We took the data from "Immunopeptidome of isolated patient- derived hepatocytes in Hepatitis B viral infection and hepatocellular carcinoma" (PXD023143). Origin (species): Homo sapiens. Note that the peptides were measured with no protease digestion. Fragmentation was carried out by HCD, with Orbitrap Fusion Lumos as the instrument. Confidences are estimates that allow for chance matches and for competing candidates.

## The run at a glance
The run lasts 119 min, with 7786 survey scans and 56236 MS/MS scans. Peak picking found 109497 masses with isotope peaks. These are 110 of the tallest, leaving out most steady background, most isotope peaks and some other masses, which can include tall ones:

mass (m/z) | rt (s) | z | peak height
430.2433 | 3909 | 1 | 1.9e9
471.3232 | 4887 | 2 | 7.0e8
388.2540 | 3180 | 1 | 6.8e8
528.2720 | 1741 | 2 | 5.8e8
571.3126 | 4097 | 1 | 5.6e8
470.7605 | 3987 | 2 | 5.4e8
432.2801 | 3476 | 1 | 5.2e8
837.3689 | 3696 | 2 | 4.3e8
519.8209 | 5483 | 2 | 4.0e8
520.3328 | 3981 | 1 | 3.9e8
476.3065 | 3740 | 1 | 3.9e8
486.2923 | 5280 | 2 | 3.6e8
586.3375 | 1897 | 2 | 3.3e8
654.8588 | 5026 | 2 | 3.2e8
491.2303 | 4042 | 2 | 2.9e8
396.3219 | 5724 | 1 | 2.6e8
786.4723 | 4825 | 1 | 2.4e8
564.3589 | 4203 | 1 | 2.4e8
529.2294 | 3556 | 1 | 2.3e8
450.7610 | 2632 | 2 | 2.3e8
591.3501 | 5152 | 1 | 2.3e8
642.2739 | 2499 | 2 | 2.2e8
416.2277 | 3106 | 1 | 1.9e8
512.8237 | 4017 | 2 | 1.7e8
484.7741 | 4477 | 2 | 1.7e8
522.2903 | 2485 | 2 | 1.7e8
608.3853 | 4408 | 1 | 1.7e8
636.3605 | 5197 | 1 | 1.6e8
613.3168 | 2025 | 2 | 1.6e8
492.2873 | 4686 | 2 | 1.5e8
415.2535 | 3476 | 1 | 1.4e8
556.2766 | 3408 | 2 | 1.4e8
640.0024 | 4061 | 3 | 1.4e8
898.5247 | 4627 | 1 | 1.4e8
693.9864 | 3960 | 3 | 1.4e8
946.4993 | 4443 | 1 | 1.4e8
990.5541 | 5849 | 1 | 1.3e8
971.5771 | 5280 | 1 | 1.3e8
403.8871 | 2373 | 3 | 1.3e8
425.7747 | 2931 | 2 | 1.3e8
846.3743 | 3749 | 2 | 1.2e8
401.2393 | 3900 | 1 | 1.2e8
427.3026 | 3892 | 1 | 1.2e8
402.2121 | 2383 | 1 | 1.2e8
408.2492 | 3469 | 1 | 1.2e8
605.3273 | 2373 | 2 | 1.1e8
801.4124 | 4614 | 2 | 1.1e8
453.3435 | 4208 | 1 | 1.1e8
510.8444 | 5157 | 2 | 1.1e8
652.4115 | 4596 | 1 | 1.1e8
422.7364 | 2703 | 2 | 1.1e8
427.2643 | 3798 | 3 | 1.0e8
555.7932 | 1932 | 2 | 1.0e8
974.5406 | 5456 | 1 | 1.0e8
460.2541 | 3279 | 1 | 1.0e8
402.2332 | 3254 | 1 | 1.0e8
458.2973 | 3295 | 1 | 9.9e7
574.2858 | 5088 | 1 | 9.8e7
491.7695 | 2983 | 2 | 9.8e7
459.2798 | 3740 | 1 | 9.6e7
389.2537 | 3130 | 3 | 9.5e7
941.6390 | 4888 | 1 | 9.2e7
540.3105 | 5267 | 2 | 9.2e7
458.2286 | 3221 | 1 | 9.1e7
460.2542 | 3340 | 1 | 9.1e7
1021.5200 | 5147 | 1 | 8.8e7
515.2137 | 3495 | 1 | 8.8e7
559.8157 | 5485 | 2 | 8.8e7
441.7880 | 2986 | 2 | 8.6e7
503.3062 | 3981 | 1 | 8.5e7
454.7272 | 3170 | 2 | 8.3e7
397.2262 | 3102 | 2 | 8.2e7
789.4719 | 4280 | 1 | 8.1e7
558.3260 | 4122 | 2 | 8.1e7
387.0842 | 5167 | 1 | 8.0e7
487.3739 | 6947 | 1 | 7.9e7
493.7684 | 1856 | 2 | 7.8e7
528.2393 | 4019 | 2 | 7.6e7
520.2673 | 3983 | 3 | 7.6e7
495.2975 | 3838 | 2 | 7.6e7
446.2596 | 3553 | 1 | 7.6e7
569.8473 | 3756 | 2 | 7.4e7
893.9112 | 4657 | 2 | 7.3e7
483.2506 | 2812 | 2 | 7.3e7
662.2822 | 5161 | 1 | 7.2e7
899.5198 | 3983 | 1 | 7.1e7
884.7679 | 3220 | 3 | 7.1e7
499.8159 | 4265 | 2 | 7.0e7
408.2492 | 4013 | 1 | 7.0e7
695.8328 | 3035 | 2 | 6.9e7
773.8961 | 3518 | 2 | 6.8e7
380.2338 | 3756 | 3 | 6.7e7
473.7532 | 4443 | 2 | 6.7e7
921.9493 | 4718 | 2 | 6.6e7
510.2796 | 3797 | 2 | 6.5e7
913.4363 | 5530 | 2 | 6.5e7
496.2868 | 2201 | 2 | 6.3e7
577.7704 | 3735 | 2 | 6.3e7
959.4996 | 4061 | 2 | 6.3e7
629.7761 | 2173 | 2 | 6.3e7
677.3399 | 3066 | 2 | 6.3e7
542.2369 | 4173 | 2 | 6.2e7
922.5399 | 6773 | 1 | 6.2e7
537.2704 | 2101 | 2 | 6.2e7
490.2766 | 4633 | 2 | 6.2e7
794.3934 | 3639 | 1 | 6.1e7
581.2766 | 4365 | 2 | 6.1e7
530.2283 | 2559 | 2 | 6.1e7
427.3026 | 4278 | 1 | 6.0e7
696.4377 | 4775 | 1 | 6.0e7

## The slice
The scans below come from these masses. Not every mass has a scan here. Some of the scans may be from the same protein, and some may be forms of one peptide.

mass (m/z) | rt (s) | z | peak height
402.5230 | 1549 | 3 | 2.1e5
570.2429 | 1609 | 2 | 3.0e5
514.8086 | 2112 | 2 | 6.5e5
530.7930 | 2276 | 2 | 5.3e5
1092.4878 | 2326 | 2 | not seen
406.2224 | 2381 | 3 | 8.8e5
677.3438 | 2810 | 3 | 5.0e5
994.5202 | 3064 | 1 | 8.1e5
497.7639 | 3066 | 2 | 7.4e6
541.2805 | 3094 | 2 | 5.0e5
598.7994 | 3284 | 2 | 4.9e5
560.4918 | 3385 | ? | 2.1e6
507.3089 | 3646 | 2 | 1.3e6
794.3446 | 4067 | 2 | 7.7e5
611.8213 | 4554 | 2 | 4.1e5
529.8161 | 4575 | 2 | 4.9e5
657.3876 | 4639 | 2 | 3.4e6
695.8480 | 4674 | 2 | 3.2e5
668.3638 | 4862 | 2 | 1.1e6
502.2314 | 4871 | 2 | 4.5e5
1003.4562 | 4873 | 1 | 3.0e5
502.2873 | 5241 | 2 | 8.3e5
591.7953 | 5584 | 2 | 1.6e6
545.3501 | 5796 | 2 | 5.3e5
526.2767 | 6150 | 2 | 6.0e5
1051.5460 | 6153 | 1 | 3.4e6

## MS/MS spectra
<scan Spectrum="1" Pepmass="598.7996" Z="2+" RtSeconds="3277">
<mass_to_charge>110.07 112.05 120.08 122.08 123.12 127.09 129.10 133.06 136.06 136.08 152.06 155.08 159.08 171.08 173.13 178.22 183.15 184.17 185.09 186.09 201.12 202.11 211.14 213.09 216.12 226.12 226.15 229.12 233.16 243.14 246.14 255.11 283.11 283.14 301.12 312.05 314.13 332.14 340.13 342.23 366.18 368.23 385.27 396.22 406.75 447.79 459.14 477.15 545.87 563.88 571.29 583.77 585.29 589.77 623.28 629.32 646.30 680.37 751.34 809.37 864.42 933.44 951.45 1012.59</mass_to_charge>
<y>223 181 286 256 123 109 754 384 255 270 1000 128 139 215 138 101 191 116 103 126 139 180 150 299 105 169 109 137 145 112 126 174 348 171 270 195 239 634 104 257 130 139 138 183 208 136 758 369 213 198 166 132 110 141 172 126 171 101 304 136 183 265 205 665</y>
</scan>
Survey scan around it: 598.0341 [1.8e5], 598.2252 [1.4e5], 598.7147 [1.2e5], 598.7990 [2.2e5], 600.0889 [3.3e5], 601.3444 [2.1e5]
Fragment annotation: 133.06 (y1 +N) | 246.14 (y2 +L) | 229.12 (b2 +DL) | 366.18 (b3 +H) | 623.28 (b5 +EQ) | 751.34 (b6 +Q) | 864.42 (b7 +L) | 951.45 (b8 +S) | 933.44 (b8-H2O) | 201.12 (a2) | 110.07 (imm. H)
Leading candidate: DLHEQQLSLN (99%)
From: NAD kinase 2, mitochondrial (NADK2, Q4G0N4)

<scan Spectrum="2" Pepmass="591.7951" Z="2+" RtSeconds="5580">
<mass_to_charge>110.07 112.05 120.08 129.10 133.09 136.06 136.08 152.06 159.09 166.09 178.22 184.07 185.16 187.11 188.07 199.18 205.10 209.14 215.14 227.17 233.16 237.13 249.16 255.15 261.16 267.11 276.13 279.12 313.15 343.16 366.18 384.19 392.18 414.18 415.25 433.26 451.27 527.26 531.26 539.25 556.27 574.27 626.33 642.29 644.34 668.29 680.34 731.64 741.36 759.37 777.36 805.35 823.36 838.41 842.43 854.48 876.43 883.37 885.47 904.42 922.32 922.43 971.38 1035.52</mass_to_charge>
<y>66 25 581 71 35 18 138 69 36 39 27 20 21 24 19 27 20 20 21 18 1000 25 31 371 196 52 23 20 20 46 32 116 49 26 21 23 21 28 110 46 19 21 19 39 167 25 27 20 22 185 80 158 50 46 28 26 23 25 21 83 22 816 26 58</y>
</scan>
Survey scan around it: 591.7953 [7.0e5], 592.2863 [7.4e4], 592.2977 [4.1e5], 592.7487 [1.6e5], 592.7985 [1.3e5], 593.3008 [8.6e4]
Fragment annotation: 255.15 (y2 +HV) | 384.19 (y3 +E) | 531.26 (y4 +F) | 644.34 (y5 +L) | 759.37 (y6 +D) | 922.43 (y7 +Y) | 1035.52 (y8 +I) | 261.16 (b2 +FI) | 539.25 (b4 +YD) | 237.13 (y2-H2O) | 366.18 (y3-H2O) | 626.33 (y5-H2O) | 741.36 (y6-H2O) | 904.42 (y7-H2O) | 233.16 (a2) | 267.11 (int. EH) | 392.18 (int. IYD) | 414.18 (int. FEH) | 527.26 (int. LFEH) | 110.07 (imm. H) | 120.08 (imm. F) | 136.08 (imm. Y)
Leading candidate: FIYDLFEHV (99%)
From: Unconventional myosin-X (MYO10, Q9HD67)

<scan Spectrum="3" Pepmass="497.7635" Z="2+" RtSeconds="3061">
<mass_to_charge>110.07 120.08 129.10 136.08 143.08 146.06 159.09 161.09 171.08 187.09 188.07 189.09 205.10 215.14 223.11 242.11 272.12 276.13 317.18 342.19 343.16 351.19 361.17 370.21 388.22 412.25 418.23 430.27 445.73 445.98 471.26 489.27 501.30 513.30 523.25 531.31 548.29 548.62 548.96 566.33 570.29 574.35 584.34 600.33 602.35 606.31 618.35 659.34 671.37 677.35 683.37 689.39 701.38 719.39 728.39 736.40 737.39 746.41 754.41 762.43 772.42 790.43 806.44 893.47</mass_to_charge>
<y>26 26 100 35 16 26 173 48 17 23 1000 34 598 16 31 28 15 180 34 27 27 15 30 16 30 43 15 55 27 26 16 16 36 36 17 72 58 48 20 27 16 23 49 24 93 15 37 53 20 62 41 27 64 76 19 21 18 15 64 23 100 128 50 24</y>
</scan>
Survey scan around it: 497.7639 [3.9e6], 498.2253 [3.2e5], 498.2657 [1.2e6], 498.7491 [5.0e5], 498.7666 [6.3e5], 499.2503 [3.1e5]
Fragment annotation: 205.10 (y1 +W) | 276.13 (y2 +A) | 806.44 (y7) | 893.47 (y8 +S) | 189.09 (b2 +TS) | 317.18 (b3 +K) | 430.27 (b4 +I) | 531.31 (b5 +T) | 618.35 (b6 +S) | 719.39 (b7 +T) | 790.43 (b8 +A) | 187.09 (y1-H2O) | 171.08 (b2-H2O) | 412.25 (b4-H2O) | 513.30 (b5-H2O) | 600.33 (b6-H2O) | 701.38 (b7-H2O) | 351.19 (b7-H2O++) | 772.42 (b8-H2O) | 161.09 (a2) | 762.43 (a8) | 215.14 (int. IT) | 361.17 (int. TSTA) | 159.09 (imm. W)
Leading candidate: TSKITSTAW (99%)
From: F-box/LRR-repeat protein 5 (FBXL5, Q9UKA1)

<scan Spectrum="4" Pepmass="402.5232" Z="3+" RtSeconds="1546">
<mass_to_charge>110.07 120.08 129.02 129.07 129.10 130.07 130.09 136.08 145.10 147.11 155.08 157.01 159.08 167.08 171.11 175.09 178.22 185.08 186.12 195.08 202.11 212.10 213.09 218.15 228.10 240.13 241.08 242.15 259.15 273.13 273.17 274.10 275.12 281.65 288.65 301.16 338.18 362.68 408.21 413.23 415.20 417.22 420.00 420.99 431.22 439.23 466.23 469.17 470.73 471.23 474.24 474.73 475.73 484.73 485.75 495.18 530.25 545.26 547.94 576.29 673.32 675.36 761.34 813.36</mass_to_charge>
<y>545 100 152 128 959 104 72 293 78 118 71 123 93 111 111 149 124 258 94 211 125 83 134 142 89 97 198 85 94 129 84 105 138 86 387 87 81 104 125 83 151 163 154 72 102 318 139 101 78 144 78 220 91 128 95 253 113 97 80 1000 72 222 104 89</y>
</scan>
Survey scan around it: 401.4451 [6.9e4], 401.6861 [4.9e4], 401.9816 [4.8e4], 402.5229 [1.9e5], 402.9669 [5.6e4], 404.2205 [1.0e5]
Fragment annotation: 439.23 (y3 +RTY) | 576.29 (y4 +H) | 288.65 (y4++) | 675.36 (y5 +V) | 338.18 (y5++) | 417.22 (y7++ +GT) | 474.73 (y8++ +D) | 408.21 (y7-H2O++) | 530.25 (y9-H2O++) | 241.08 (b2-NH3) | 274.10 (int. DGT) | 110.07 (imm. H) | 136.08 (imm. Y)
Leading candidate: QEDGTVHRTY (95%)
From: Interleukin-6 receptor subunit beta (IL6ST, P40189)

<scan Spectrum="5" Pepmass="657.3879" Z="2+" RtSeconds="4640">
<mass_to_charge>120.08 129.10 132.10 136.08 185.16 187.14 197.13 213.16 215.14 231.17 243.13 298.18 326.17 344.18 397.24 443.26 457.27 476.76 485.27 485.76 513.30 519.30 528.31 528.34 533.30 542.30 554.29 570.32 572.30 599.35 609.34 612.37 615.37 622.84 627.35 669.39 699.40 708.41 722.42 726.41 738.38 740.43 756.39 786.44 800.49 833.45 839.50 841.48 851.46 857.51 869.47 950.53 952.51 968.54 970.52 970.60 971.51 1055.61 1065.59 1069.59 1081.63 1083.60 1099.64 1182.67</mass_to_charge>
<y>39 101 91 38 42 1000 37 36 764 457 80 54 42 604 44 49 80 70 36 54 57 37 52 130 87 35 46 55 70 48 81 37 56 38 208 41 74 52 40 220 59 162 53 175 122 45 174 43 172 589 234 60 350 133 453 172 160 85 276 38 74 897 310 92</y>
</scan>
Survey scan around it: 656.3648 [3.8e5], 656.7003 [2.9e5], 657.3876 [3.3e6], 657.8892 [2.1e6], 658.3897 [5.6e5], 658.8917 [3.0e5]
Fragment annotation: nothing assigned
Leading candidate: unassigned

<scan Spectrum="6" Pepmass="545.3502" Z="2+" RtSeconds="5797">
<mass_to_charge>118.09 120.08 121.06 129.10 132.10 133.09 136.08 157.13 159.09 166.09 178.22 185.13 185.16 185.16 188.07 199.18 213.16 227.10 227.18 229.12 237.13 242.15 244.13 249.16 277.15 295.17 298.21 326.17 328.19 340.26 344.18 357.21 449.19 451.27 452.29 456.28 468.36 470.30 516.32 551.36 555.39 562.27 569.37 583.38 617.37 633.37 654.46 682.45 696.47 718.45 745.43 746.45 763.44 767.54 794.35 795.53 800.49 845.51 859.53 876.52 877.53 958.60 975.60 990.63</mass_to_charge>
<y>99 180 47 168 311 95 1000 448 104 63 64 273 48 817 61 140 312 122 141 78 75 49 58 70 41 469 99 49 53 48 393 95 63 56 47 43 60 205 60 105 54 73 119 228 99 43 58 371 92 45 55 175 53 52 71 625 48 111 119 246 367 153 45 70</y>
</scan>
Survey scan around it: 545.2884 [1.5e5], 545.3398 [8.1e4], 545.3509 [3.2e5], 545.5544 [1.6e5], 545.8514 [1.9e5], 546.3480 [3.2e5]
Fragment annotation: 132.10 (y1 +L) | 295.17 (y2 +Y) | 877.53 (y7) | 990.63 (y8 +L) | 213.16 (b2 +VL) | 328.19 (b3 +D) | 456.28 (b4 +K) | 569.37 (b5 +L) | 682.45 (b6 +L) | 795.53 (b7 +L) | 958.60 (b8 +Y) | 277.15 (y2-H2O) | 859.53 (y7-H2O) | 551.36 (b5-H2O) | 185.16 (a2) | 654.46 (a6) | 767.54 (a7) | 199.18 (int. LL-CO) | 227.18 (int. LL) | 229.12 (int. LD) | 244.13 (int. DK) | 340.26 (int. LLL) | 357.21 (int. LDK) | 468.36 (int. KLLL) | 470.30 (int. LDKL) | 136.08 (imm. Y)
Leading candidate: VLDKLLLYL (99%)
From: Serrate RNA effector molecule homolog (SRRT, Q9BXP5)

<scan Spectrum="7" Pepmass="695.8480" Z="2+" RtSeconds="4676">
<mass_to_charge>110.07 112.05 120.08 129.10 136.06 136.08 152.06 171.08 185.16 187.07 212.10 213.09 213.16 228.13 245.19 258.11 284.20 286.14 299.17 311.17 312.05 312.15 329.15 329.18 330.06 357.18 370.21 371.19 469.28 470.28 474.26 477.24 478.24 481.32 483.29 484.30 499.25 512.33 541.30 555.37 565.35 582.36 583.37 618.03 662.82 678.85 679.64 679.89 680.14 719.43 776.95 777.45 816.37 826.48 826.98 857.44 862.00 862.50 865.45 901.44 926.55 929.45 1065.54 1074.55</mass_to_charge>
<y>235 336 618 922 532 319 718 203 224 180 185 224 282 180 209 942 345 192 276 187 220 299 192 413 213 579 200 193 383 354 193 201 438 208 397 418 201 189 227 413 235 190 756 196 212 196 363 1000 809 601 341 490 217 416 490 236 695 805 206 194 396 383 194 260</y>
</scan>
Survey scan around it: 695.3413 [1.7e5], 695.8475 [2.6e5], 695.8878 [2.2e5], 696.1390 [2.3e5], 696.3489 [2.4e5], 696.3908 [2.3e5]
Fragment annotation: 245.19 (y2 +LL) | 187.07 (b2 +AD) | 258.11 (b3 +A) | 357.18 (b4 +V) | 541.30 (b6 +IA) | 329.18 (a4)
Leading candidate: ADAVIAAGGDGTM[Oxidation]LL (90%)
From: NAD kinase 2, mitochondrial (NADK2, Q4G0N4)

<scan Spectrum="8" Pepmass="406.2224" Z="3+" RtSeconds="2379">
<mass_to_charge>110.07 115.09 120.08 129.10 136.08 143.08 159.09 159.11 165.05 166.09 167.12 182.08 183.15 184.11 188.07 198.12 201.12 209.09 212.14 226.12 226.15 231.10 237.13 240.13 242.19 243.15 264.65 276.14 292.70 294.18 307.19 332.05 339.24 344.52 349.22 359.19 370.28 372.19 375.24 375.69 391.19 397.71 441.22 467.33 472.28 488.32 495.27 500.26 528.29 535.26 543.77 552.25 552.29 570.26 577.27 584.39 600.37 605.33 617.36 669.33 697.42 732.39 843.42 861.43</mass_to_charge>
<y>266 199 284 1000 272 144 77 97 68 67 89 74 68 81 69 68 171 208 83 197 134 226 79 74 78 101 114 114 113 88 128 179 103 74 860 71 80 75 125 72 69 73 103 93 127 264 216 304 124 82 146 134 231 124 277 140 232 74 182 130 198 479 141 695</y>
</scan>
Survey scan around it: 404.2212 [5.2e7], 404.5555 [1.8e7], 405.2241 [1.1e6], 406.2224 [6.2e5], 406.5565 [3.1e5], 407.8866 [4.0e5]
Fragment annotation: 375.24 (y3 +RTV) | 488.32 (y4 +L) | 617.36 (y5 +E) | 732.39 (y6 +D) | 861.43 (y7 +E) | 495.27 (y8++ +K) | 552.29 (y9++ +N) | 201.12 (y2-H2O) | 843.42 (y7-H2O) | 543.77 (y9-NH3++) | 372.19 (int. NKE)
Leading candidate: INKEDELRTV (99%)
From: NAD kinase 2, mitochondrial (NADK2, Q4G0N4)

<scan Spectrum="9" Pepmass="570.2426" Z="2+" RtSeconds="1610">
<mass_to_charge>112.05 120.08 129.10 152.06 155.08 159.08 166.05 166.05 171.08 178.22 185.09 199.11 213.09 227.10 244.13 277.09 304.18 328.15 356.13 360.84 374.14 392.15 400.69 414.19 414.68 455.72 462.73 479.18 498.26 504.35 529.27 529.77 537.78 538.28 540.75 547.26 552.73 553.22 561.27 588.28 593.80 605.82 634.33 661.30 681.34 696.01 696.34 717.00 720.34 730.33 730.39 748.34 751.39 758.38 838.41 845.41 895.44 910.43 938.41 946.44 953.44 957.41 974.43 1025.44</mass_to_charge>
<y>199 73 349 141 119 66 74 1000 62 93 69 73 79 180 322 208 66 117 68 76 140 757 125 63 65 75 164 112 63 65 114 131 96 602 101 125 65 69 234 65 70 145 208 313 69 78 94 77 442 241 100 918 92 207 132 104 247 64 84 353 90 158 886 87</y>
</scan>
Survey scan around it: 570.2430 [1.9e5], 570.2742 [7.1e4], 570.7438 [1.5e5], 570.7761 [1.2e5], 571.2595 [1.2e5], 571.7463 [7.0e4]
Fragment annotation: 166.05 (y1 +M[Oxidation]) | 392.15 (y3 +PE) | 479.18 (y4 +S) | 304.18 (b2 +FR) | 547.26 (b4 +NE) | 661.30 (b5 +N) | 748.34 (b6 +S) | 974.43 (b8 +PE) | 277.09 (y2-H2O) | 328.15 (y3-CH4SO) | 374.14 (y3-H2O) | 730.33 (b6-H2O) | 414.19 (b7-H2O++) | 414.68 (b7-NH3++) | 957.41 (b8-NH3) | 720.34 (a6) | 946.44 (a8) | 185.09 (int. SP) | 199.11 (int. PE-CO) | 227.10 (int. PE) | 120.08 (imm. F)
Leading candidate: FRNENSPEM[Oxidation] (99%)
From: Tumor necrosis factor receptor superfamily member 10C (TNFRSF10C, O14798)

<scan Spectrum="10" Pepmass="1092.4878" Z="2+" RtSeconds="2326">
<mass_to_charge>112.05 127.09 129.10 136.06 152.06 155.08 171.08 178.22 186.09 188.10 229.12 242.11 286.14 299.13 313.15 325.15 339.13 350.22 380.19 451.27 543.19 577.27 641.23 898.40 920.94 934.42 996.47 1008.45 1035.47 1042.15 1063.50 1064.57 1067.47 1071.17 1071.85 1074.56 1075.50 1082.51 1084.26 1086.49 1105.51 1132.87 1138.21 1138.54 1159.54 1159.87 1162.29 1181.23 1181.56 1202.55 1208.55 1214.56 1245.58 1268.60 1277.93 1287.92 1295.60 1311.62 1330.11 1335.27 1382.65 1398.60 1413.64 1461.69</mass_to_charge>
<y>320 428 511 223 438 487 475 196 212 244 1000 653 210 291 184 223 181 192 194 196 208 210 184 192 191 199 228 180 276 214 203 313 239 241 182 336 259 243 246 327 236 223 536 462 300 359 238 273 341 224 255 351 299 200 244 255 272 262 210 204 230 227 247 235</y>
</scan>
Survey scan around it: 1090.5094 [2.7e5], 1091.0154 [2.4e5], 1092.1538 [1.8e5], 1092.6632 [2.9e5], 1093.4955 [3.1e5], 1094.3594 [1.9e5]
Fragment annotation: nothing assigned
Leading candidate: unknown

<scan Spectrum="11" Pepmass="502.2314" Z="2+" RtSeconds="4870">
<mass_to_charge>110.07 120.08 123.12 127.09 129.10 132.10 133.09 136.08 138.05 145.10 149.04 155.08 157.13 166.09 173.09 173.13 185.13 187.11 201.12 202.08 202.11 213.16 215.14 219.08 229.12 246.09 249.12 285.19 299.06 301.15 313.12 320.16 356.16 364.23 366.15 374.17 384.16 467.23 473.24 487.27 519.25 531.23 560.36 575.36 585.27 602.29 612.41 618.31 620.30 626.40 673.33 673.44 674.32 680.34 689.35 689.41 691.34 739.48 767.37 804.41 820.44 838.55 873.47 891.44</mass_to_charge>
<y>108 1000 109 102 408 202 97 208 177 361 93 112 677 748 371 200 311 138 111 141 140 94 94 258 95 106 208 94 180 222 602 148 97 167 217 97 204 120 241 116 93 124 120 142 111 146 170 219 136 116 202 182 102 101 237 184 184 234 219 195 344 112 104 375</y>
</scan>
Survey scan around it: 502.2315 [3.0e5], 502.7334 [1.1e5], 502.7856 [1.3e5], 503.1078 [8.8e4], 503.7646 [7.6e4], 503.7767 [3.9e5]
Fragment annotation: 166.09 (y1 +F) | 313.12 (y2 +M[Oxidation]) | 384.16 (y3 +A) | 531.23 (y4 +F) | 173.09 (b2 +AT) | 374.17 (b4 +SN) | 473.24 (b5 +V) | 620.30 (b6 +F) | 691.34 (b7 +A) | 249.12 (y2-CH4SO) | 320.16 (y3-CH4SO) | 366.15 (y3-H2O) | 467.23 (y4-CH4SO) | 680.34 (y6-CH4SO) | 767.37 (y7-CH4SO) | 155.08 (b2-H2O) | 356.16 (b4-H2O) | 602.29 (b6-H2O) | 673.33 (b7-H2O) | 674.32 (b7-NH3) | 145.10 (a2) | 301.15 (int. SNV) | 120.08 (imm. F)
Leading candidate: ATSNVFAM[Oxidation]F (99%)
From: Myosin regulatory light chain 12A (MYL12A, P19105) (or a close relative)

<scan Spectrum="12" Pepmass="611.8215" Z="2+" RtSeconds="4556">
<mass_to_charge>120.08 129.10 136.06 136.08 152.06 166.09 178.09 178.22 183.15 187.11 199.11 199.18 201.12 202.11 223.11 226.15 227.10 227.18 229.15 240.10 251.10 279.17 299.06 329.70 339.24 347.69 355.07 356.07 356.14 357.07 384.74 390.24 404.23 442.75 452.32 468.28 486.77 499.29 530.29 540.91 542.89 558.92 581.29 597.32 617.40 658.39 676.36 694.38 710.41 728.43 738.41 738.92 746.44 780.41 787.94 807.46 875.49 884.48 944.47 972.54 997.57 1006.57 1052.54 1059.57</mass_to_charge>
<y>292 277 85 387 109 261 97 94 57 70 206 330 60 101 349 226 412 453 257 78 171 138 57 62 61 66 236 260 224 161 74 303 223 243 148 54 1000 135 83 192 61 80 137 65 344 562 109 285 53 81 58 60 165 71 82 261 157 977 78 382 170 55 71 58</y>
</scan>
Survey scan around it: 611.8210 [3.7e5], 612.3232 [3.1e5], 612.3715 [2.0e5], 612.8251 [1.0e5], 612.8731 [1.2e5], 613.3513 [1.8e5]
Fragment annotation: 166.09 (y1 +F) | 279.17 (y2 +L) | 617.40 (y5 +PKI) | 746.44 (y6 +E) | 875.49 (y7 +E) | 972.54 (y8 +P) | 486.77 (y8++) | 1059.57 (y9 +S) | 530.29 (y9++) | 251.10 (b2 +YS) | 944.47 (b8) | 728.43 (y6-H2O) | 223.11 (a2) | 339.24 (int. PKI) | 356.14 (int. PEE) | 452.32 (int. PKIL) | 468.28 (int. EPKI) | 581.29 (int. PEEPK) | 694.38 (int. PEEPKI) | 120.08 (imm. F) | 136.08 (imm. Y)
Leading candidate: YSPEEPKILF (99%)
From: NAD kinase 2, mitochondrial (NADK2, Q4G0N4)

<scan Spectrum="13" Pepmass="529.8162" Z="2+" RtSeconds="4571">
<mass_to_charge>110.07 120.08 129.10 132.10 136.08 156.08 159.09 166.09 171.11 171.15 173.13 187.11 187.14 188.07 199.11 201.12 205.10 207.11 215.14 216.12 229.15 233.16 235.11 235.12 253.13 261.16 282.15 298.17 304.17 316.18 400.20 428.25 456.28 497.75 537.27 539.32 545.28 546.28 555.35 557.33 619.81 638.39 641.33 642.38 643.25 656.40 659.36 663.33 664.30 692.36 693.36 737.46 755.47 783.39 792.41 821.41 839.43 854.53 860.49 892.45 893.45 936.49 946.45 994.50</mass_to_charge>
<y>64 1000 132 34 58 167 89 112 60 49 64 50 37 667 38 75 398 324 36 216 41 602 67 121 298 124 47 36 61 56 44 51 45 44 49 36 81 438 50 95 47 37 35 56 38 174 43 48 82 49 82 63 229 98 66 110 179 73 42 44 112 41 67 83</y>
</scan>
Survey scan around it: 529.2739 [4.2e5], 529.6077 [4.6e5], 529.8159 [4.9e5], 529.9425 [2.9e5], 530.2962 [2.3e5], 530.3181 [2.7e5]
Fragment annotation: 205.10 (y1 +W) | 304.17 (y2 +V) | 860.49 (y7) | 456.28 (b4) | 555.35 (b5 +V) | 642.38 (b6 +S) | 755.47 (b7 +L) | 854.53 (b8 +V) | 737.46 (b7-H2O) | 171.15 (a2) | 159.09 (imm. W)
Leading candidate: VVKEVSLVW (90%)
From: Autophagy-related protein 2 homolog B (ATG2B, Q96BY7)
Likely co-fragmented peptide: FLSFPTTKTYFPH (3+, m/z 529.27): 156.08 (y1) | 253.13 (y2) | 261.16 (b2) | 400.20 (y3) | 664.30 (y5) | 693.36 (b6) | 792.41 (y6) | 893.45 (y7) | 994.50 (y8)

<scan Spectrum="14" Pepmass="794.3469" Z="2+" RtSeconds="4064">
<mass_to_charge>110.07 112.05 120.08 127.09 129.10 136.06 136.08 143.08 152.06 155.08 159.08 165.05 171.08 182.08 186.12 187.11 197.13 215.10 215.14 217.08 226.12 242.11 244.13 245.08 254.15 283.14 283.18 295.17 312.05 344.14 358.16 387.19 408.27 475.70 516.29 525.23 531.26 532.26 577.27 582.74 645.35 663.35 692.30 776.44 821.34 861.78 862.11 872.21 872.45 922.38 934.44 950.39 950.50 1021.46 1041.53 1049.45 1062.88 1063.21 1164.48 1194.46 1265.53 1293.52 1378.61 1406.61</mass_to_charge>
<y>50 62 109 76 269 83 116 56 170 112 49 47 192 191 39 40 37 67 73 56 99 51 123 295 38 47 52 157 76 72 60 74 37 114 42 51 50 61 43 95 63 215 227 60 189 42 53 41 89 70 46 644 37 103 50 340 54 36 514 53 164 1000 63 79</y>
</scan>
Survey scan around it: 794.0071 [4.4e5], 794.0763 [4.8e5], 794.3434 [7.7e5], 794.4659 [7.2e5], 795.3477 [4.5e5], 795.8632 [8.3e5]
Fragment annotation: 182.08 (y1 +Y) | 295.17 (y2 +L) | 577.27 (b5) | 692.30 (b6 +D) | 821.34 (b7 +E) | 950.39 (b8 +E) | 475.70 (b8++) | 1049.45 (b9 +V) | 525.23 (b9++) | 1164.48 (b10 +D) | 582.74 (b10++) | 1293.52 (b11 +E) | 1406.61 (b12 +L) | 1021.46 (a9) | 1265.53 (a11) | 1378.61 (a12) | 187.11 (int. VD-CO) | 215.10 (int. VD) | 217.08 (int. TD) | 245.08 (int. DE) | 344.14 (int. EVD) | 358.16 (int. EEV) | 120.08 (imm. F) | 136.08 (imm. Y)
Leading candidate: GDRFTDEEVDELY (99%)
From: Myosin regulatory light chain 12A (MYL12A, P19105) (or a close relative)

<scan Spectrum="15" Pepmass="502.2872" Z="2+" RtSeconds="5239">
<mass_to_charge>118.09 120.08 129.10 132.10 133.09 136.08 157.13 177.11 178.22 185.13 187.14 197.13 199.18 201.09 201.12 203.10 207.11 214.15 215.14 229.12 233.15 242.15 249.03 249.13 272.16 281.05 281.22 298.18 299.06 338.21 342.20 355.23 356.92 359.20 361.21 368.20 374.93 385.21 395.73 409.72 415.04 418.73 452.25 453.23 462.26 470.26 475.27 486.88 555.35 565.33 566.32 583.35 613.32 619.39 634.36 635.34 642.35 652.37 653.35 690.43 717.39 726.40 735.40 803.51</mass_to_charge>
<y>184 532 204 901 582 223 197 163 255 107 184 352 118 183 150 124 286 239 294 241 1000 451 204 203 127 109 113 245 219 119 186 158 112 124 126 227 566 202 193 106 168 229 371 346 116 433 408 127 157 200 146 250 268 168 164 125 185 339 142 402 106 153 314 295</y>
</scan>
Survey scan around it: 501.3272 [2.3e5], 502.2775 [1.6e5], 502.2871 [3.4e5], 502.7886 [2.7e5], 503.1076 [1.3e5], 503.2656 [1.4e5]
Fragment annotation: 132.10 (y1 +L) | 233.15 (y2 +T) | 242.15 (b2 +QL) | 355.23 (b3 +I) | 470.26 (b4 +D) | 583.35 (b5 +L) | 215.14 (y2-H2O) | 338.21 (b3-NH3) | 452.25 (b4-H2O) | 453.23 (b4-NH3) | 565.33 (b5-H2O) | 566.32 (b5-NH3) | 652.37 (b6-H2O) | 653.35 (b6-NH3) | 214.15 (a2) | 555.35 (a5) | 342.20 (int. LID)
Leading candidate: QLIDLSTTL (99%)
From: Lysosomal cobalamin transporter ABCD4 (ABCD4, O14678)

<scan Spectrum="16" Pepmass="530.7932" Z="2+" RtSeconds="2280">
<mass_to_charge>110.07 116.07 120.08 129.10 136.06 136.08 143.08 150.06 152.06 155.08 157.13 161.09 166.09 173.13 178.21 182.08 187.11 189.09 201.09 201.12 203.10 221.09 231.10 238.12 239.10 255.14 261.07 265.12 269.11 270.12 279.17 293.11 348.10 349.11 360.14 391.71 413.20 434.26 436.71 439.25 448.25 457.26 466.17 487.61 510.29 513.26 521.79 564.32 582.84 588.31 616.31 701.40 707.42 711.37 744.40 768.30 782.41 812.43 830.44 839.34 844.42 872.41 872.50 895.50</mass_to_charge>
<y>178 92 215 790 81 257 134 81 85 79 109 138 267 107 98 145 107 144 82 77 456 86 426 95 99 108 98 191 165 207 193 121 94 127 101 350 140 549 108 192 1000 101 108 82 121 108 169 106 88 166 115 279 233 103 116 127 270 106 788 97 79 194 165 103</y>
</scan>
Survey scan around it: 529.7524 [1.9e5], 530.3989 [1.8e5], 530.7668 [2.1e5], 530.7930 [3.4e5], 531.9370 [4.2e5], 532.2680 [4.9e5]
Fragment annotation: 166.09 (y1 +F) | 279.17 (y2 +L) | 616.31 (y5 +HEA) | 744.40 (y6 +K) | 872.50 (y7 +K) | 189.09 (b2 +ST) | 711.37 (b6) | 782.41 (b7 +A) | 391.71 (b7++) | 895.50 (b8 +L) | 448.25 (b8++) | 564.32 (b5-H2O) | 439.25 (b8-H2O++) | 161.09 (a2) | 521.79 (precursor-H2O++) | 110.07 (imm. H) | 120.08 (imm. F)
Leading candidate: STKKHEALF (99%)
From: Nostrin (NOSTRIN, Q8IVI9)

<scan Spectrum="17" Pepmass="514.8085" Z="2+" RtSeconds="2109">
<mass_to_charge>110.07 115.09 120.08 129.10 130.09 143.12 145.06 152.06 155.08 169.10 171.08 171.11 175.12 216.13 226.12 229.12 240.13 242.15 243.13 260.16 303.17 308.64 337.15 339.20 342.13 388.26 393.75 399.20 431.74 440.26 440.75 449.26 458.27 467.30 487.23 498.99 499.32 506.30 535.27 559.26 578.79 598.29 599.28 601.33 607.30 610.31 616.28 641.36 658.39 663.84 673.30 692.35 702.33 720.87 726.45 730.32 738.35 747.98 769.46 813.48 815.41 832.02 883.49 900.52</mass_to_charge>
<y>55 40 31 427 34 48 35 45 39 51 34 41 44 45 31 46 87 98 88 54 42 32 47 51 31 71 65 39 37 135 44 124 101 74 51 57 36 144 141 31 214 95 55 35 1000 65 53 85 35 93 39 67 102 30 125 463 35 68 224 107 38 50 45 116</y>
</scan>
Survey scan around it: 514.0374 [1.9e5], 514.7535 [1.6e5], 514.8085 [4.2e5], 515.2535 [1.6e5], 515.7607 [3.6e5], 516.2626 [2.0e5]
Fragment annotation: 260.16 (y2 +QL) | 388.26 (y3 +K) | 726.45 (y6 +PLQ) | 813.48 (y7 +S) | 900.52 (y8 +S) | 216.13 (b2 +KS) | 303.17 (b3 +S) | 641.36 (b6 +PLQ) | 769.46 (b7 +K) | 449.26 (b8++ +Q) | 242.15 (y2-H2O) | 243.13 (y2-NH3) | 883.49 (y8-NH3) | 440.26 (b8-H2O++) | 440.75 (b8-NH3++) | 506.30 (precursor-NH3++) | 339.20 (int. PLQ) | 467.30 (int. PLQK)
Leading candidate: KSSPLQKQL (99%)
From: Proteinase-activated receptor 1 (F2R, P25116)

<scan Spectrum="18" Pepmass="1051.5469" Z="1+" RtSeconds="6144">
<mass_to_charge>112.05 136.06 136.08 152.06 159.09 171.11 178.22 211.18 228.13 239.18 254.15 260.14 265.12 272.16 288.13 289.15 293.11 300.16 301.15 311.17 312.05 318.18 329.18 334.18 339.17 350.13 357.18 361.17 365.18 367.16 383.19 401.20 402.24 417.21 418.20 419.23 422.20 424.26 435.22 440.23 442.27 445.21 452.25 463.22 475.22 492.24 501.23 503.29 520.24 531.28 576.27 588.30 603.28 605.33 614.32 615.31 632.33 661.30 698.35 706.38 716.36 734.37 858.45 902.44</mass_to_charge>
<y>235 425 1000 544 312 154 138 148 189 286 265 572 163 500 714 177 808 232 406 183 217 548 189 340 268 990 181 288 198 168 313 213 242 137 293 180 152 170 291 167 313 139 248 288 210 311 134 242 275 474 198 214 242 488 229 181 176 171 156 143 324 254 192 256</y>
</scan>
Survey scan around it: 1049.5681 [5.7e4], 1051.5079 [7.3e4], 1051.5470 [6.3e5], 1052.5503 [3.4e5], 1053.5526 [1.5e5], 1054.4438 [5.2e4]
Fragment annotation: 318.18 (y2 +WL) | 419.23 (y3 +T) | 171.11 (b2 +GL) | 334.18 (b3 +Y) | 463.22 (b4 +E) | 520.24 (b5 +G) | 734.37 (b7 +LT) | 445.21 (b4-H2O) | 615.31 (b6-H2O) | 716.36 (b7-H2O) | 902.44 (b8-H2O) | 435.22 (a4) | 492.24 (a5) | 706.38 (a7) | 254.15 (int. GLT-H2O) | 272.16 (int. GLT) | 300.16 (int. EGL) | 350.13 (int. YEG) | 401.20 (int. EGLT) | 136.08 (imm. Y) | 159.09 (imm. W)
Leading candidate: GLYEGLTWL (99%)
From: ADP-ribosylation factor 6 (ARF6, P62330)

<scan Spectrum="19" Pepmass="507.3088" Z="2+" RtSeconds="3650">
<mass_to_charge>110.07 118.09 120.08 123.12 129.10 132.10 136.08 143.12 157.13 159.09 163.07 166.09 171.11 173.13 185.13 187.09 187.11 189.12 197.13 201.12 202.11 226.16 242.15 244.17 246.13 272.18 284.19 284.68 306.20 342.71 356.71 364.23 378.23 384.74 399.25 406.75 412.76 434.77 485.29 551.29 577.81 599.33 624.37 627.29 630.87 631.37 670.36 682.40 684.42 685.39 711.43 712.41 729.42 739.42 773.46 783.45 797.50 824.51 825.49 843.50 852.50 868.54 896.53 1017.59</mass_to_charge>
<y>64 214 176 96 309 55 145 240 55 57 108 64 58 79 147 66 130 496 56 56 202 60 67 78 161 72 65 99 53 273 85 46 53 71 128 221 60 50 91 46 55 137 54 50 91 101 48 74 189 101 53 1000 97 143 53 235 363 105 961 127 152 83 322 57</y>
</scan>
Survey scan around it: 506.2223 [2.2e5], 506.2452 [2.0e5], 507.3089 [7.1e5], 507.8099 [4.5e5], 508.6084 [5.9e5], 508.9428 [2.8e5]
Fragment annotation: 118.09 (y1 +V) | 189.12 (y2 +A) | 843.50 (y8) | 171.11 (b2 +GI) | 599.33 (b6) | 712.41 (b7 +I) | 356.71 (b7++) | 825.49 (b8 +I) | 896.53 (b9 +A) | 143.12 (a2) | 684.42 (a7) | 797.50 (a8) | 868.54 (a9) | 485.29 (int. ISRQ)
Leading candidate: GISRQGIIAV (99%)
From: ATP-dependent RNA helicase DHX33 (DHX33, Q9H6R0)

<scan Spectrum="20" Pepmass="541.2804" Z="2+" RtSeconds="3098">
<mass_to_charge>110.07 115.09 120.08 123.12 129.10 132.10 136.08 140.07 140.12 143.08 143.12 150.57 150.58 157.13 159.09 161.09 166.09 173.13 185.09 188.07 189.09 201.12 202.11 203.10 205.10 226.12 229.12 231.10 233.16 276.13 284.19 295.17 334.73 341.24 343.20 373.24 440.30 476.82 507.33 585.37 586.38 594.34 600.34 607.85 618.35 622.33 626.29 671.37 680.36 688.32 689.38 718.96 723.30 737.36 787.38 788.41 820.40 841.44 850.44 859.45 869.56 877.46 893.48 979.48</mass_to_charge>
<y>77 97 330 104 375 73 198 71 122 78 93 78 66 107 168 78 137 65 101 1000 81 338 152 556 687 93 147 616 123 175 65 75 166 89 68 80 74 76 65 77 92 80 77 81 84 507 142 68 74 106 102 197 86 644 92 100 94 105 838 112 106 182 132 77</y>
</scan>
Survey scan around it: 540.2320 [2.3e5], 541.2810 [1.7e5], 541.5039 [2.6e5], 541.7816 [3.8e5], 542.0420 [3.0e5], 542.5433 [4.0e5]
Relative to scan 3, this peptide measures about 87.03 Da heavier. The peaks in common include that scan's y1, y2 and y8. Moved by the same mass: scan 3's b5 to 618.35 (b6 here), b8 to 877.46 (b9 here).
Fragment annotation: 205.10 (y1 +W) | 276.13 (y2 +A) | 893.48 (y8) | 189.09 (b2 +ST) | 618.35 (b6) | 877.46 (b9 +STA) | 600.34 (b6-H2O) | 859.45 (b9-H2O) | 161.09 (a2) | 159.09 (imm. W)
Leading candidate: STSKITSTAW (90%)
From: F-box/LRR-repeat protein 5 (FBXL5, Q9UKA1)
Likely co-fragmented peptide: TEIDARAGTF (2+, m/z 540.77): 166.09 (y1) | 231.10 (b2) | 622.33 (y6) | 737.36 (y7) | 850.44 (y8) | 979.48 (y9)

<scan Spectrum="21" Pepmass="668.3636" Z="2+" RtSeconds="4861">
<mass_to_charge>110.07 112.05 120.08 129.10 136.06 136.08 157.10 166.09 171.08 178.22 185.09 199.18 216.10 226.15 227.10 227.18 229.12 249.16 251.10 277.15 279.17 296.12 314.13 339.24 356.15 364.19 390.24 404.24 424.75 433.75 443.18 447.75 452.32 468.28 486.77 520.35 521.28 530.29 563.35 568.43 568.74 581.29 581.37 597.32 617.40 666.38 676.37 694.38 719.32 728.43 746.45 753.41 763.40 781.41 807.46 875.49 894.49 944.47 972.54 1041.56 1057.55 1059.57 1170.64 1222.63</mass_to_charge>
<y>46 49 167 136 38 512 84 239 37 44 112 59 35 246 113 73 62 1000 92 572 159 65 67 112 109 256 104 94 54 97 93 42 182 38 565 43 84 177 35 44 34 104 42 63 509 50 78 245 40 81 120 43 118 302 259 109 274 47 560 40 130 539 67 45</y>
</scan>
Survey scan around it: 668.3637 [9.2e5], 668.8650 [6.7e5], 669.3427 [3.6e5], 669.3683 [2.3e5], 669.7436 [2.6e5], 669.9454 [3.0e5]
Compared with scan 12, the neutral mass is about 113.08 Da heavier. Recurring here: that scan's y2, y5, y6, y7, y8, y8++, y9 and y9++. Moved by the same mass: that scan's b2 to 364.19 (b3 here), b8 to 1057.55 (b9 here).
Fragment annotation: 166.09 (y1 +F) | 279.17 (y2 +L) | 520.35 (y4 +KI) | 617.40 (y5 +P) | 746.45 (y6 +E) | 875.49 (y7 +E) | 972.54 (y8 +P) | 486.77 (y8++) | 1059.57 (y9 +S) | 530.29 (y9++) | 1222.63 (y10 +Y) | 277.15 (b2 +LY) | 364.19 (b3 +S) | 719.32 (b6 +PEE) | 944.47 (b8 +PK) | 1057.55 (b9 +I) | 1170.64 (b10 +L) | 728.43 (y6-H2O) | 1041.56 (y9-H2O) | 521.28 (y9-H2O++) | 249.16 (a2) | 157.10 (int. SP-CO) | 185.09 (int. SP) | 199.18 (int. IL-CO) | 226.15 (int. PK) | 227.10 (int. PE) | 227.18 (int. IL) | 251.10 (int. YS) | 296.12 (int. SPE-H2O) | 314.13 (int. SPE) | 339.24 (int. PKI) | 356.15 (int. PEE) | 443.18 (int. SPEE) | 452.32 (int. PKIL) | 468.28 (int. EPKI) | 581.29 (int. PEEPK) | 694.38 (int. PEEPKI) | 120.08 (imm. F) | 136.08 (imm. Y)
Leading candidate: LYSPEEPKILF (99%)
From: NAD kinase 2, mitochondrial (NADK2, Q4G0N4)

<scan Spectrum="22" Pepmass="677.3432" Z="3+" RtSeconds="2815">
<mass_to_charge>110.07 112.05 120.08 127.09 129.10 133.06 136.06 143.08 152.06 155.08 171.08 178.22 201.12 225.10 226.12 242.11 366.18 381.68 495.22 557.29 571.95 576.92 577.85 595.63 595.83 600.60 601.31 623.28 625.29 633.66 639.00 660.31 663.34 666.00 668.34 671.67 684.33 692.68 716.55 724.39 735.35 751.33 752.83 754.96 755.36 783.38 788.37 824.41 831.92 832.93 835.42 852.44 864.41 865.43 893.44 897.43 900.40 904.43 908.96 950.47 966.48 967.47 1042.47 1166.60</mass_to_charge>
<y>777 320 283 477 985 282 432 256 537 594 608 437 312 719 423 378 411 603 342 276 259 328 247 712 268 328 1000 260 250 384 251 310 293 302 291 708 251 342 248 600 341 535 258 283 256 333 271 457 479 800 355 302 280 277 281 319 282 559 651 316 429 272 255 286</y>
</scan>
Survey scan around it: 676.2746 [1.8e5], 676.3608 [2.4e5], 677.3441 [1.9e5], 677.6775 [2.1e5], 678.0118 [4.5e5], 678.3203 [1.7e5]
Relative to scan 1, the neutral mass is about 833.42 Da heavier. Recurring here: scan 1's b3, b5, b6, b7 and y1.
Fragment annotation: 133.06 (y1 +N) | 724.39 (y6) | 852.44 (y7 +Q) | 966.48 (y8 +N) | 1166.60 (y10 +SL) | 832.93 (y14++) | 601.31 (y15+++ +H) | 639.00 (y16+++ +L) | 366.18 (b3 +DLH) | 495.22 (b4 +E) | 623.28 (b5 +Q) | 751.33 (b6 +Q) | 864.41 (b7 +L) | 835.42 (y7-NH3) | 824.41 (y14-NH3++) | 201.12 (a2) | 671.67 (precursor-NH3+++) | 110.07 (imm. H)
Leading candidate: DLHEQQLSLNQHNRALN (99%)
From: NAD kinase 2, mitochondrial (NADK2, Q4G0N4)

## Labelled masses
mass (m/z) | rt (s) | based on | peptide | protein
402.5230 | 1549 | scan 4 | QEDGTVHRTY | IL6ST
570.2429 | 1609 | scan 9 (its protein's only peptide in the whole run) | FRNENSPEM[Oxidation] | TNFRSF10C (rests on one peptide)
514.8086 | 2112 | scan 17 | KSSPLQKQL | F2R
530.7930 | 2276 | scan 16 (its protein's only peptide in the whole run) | STKKHEALF | NOSTRIN (rests on one peptide)
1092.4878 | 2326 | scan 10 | unassigned | -
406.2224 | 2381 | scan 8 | INKEDELRTV | NADK2
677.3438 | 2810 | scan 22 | DLHEQQLSLNQHNRALN | NADK2
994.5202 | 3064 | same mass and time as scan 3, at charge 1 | TSKITSTAW | FBXL5
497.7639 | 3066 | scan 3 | TSKITSTAW | FBXL5
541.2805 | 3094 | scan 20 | STSKITSTAW | FBXL5
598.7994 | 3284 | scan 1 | DLHEQQLSLN | NADK2
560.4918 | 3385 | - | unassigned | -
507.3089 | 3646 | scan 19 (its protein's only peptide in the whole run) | GISRQGIIAV | DHX33 (rests on one peptide)
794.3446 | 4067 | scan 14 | GDRFTDEEVDELY | MYL12A (or a close relative)
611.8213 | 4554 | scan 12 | YSPEEPKILF | NADK2
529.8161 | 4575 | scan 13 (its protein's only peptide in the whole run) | VVKEVSLVW | ATG2B (rests on one peptide)
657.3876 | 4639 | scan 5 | unassigned | -
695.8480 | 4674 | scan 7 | ADAVIAAGGDGTM[Oxidation]LL | NADK2
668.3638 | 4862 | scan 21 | LYSPEEPKILF | NADK2
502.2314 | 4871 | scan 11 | ATSNVFAM[Oxidation]F | MYL12A (or a close relative)
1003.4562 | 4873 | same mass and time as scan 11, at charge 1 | ATSNVFAM[Oxidation]F | MYL12A (or a close relative)
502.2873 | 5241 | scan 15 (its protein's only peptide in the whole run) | QLIDLSTTL | ABCD4 (rests on one peptide)
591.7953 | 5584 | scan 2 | FIYDLFEHV | MYO10
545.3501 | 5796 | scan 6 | VLDKLLLYL | SRRT
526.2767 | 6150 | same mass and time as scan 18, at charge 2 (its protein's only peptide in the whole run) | GLYEGLTWL | ARF6 (rests on one peptide)
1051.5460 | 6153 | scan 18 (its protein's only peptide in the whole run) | GLYEGLTWL | ARF6 (rests on one peptide)

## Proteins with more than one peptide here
- Scans 1, 7, 8, 12, 21 and 22: 6 peptides of NAD kinase 2, mitochondrial (NADK2, Q4G0N4). These scans cover residues 152-166, 237-253, 365-375 and 429-438 of its 442 residues.
- Scans 3 and 20: 2 peptides of F-box/LRR-repeat protein 5 (FBXL5, Q9UKA1). These scans cover residues 422-431 of its 691 residues.
- Scans 11 and 14: 2 peptides of Myosin regulatory light chain 12A (MYL12A, P19105). These scans cover residues 17-25 and 130-142 of its 171 residues. Each could also come from a close relative.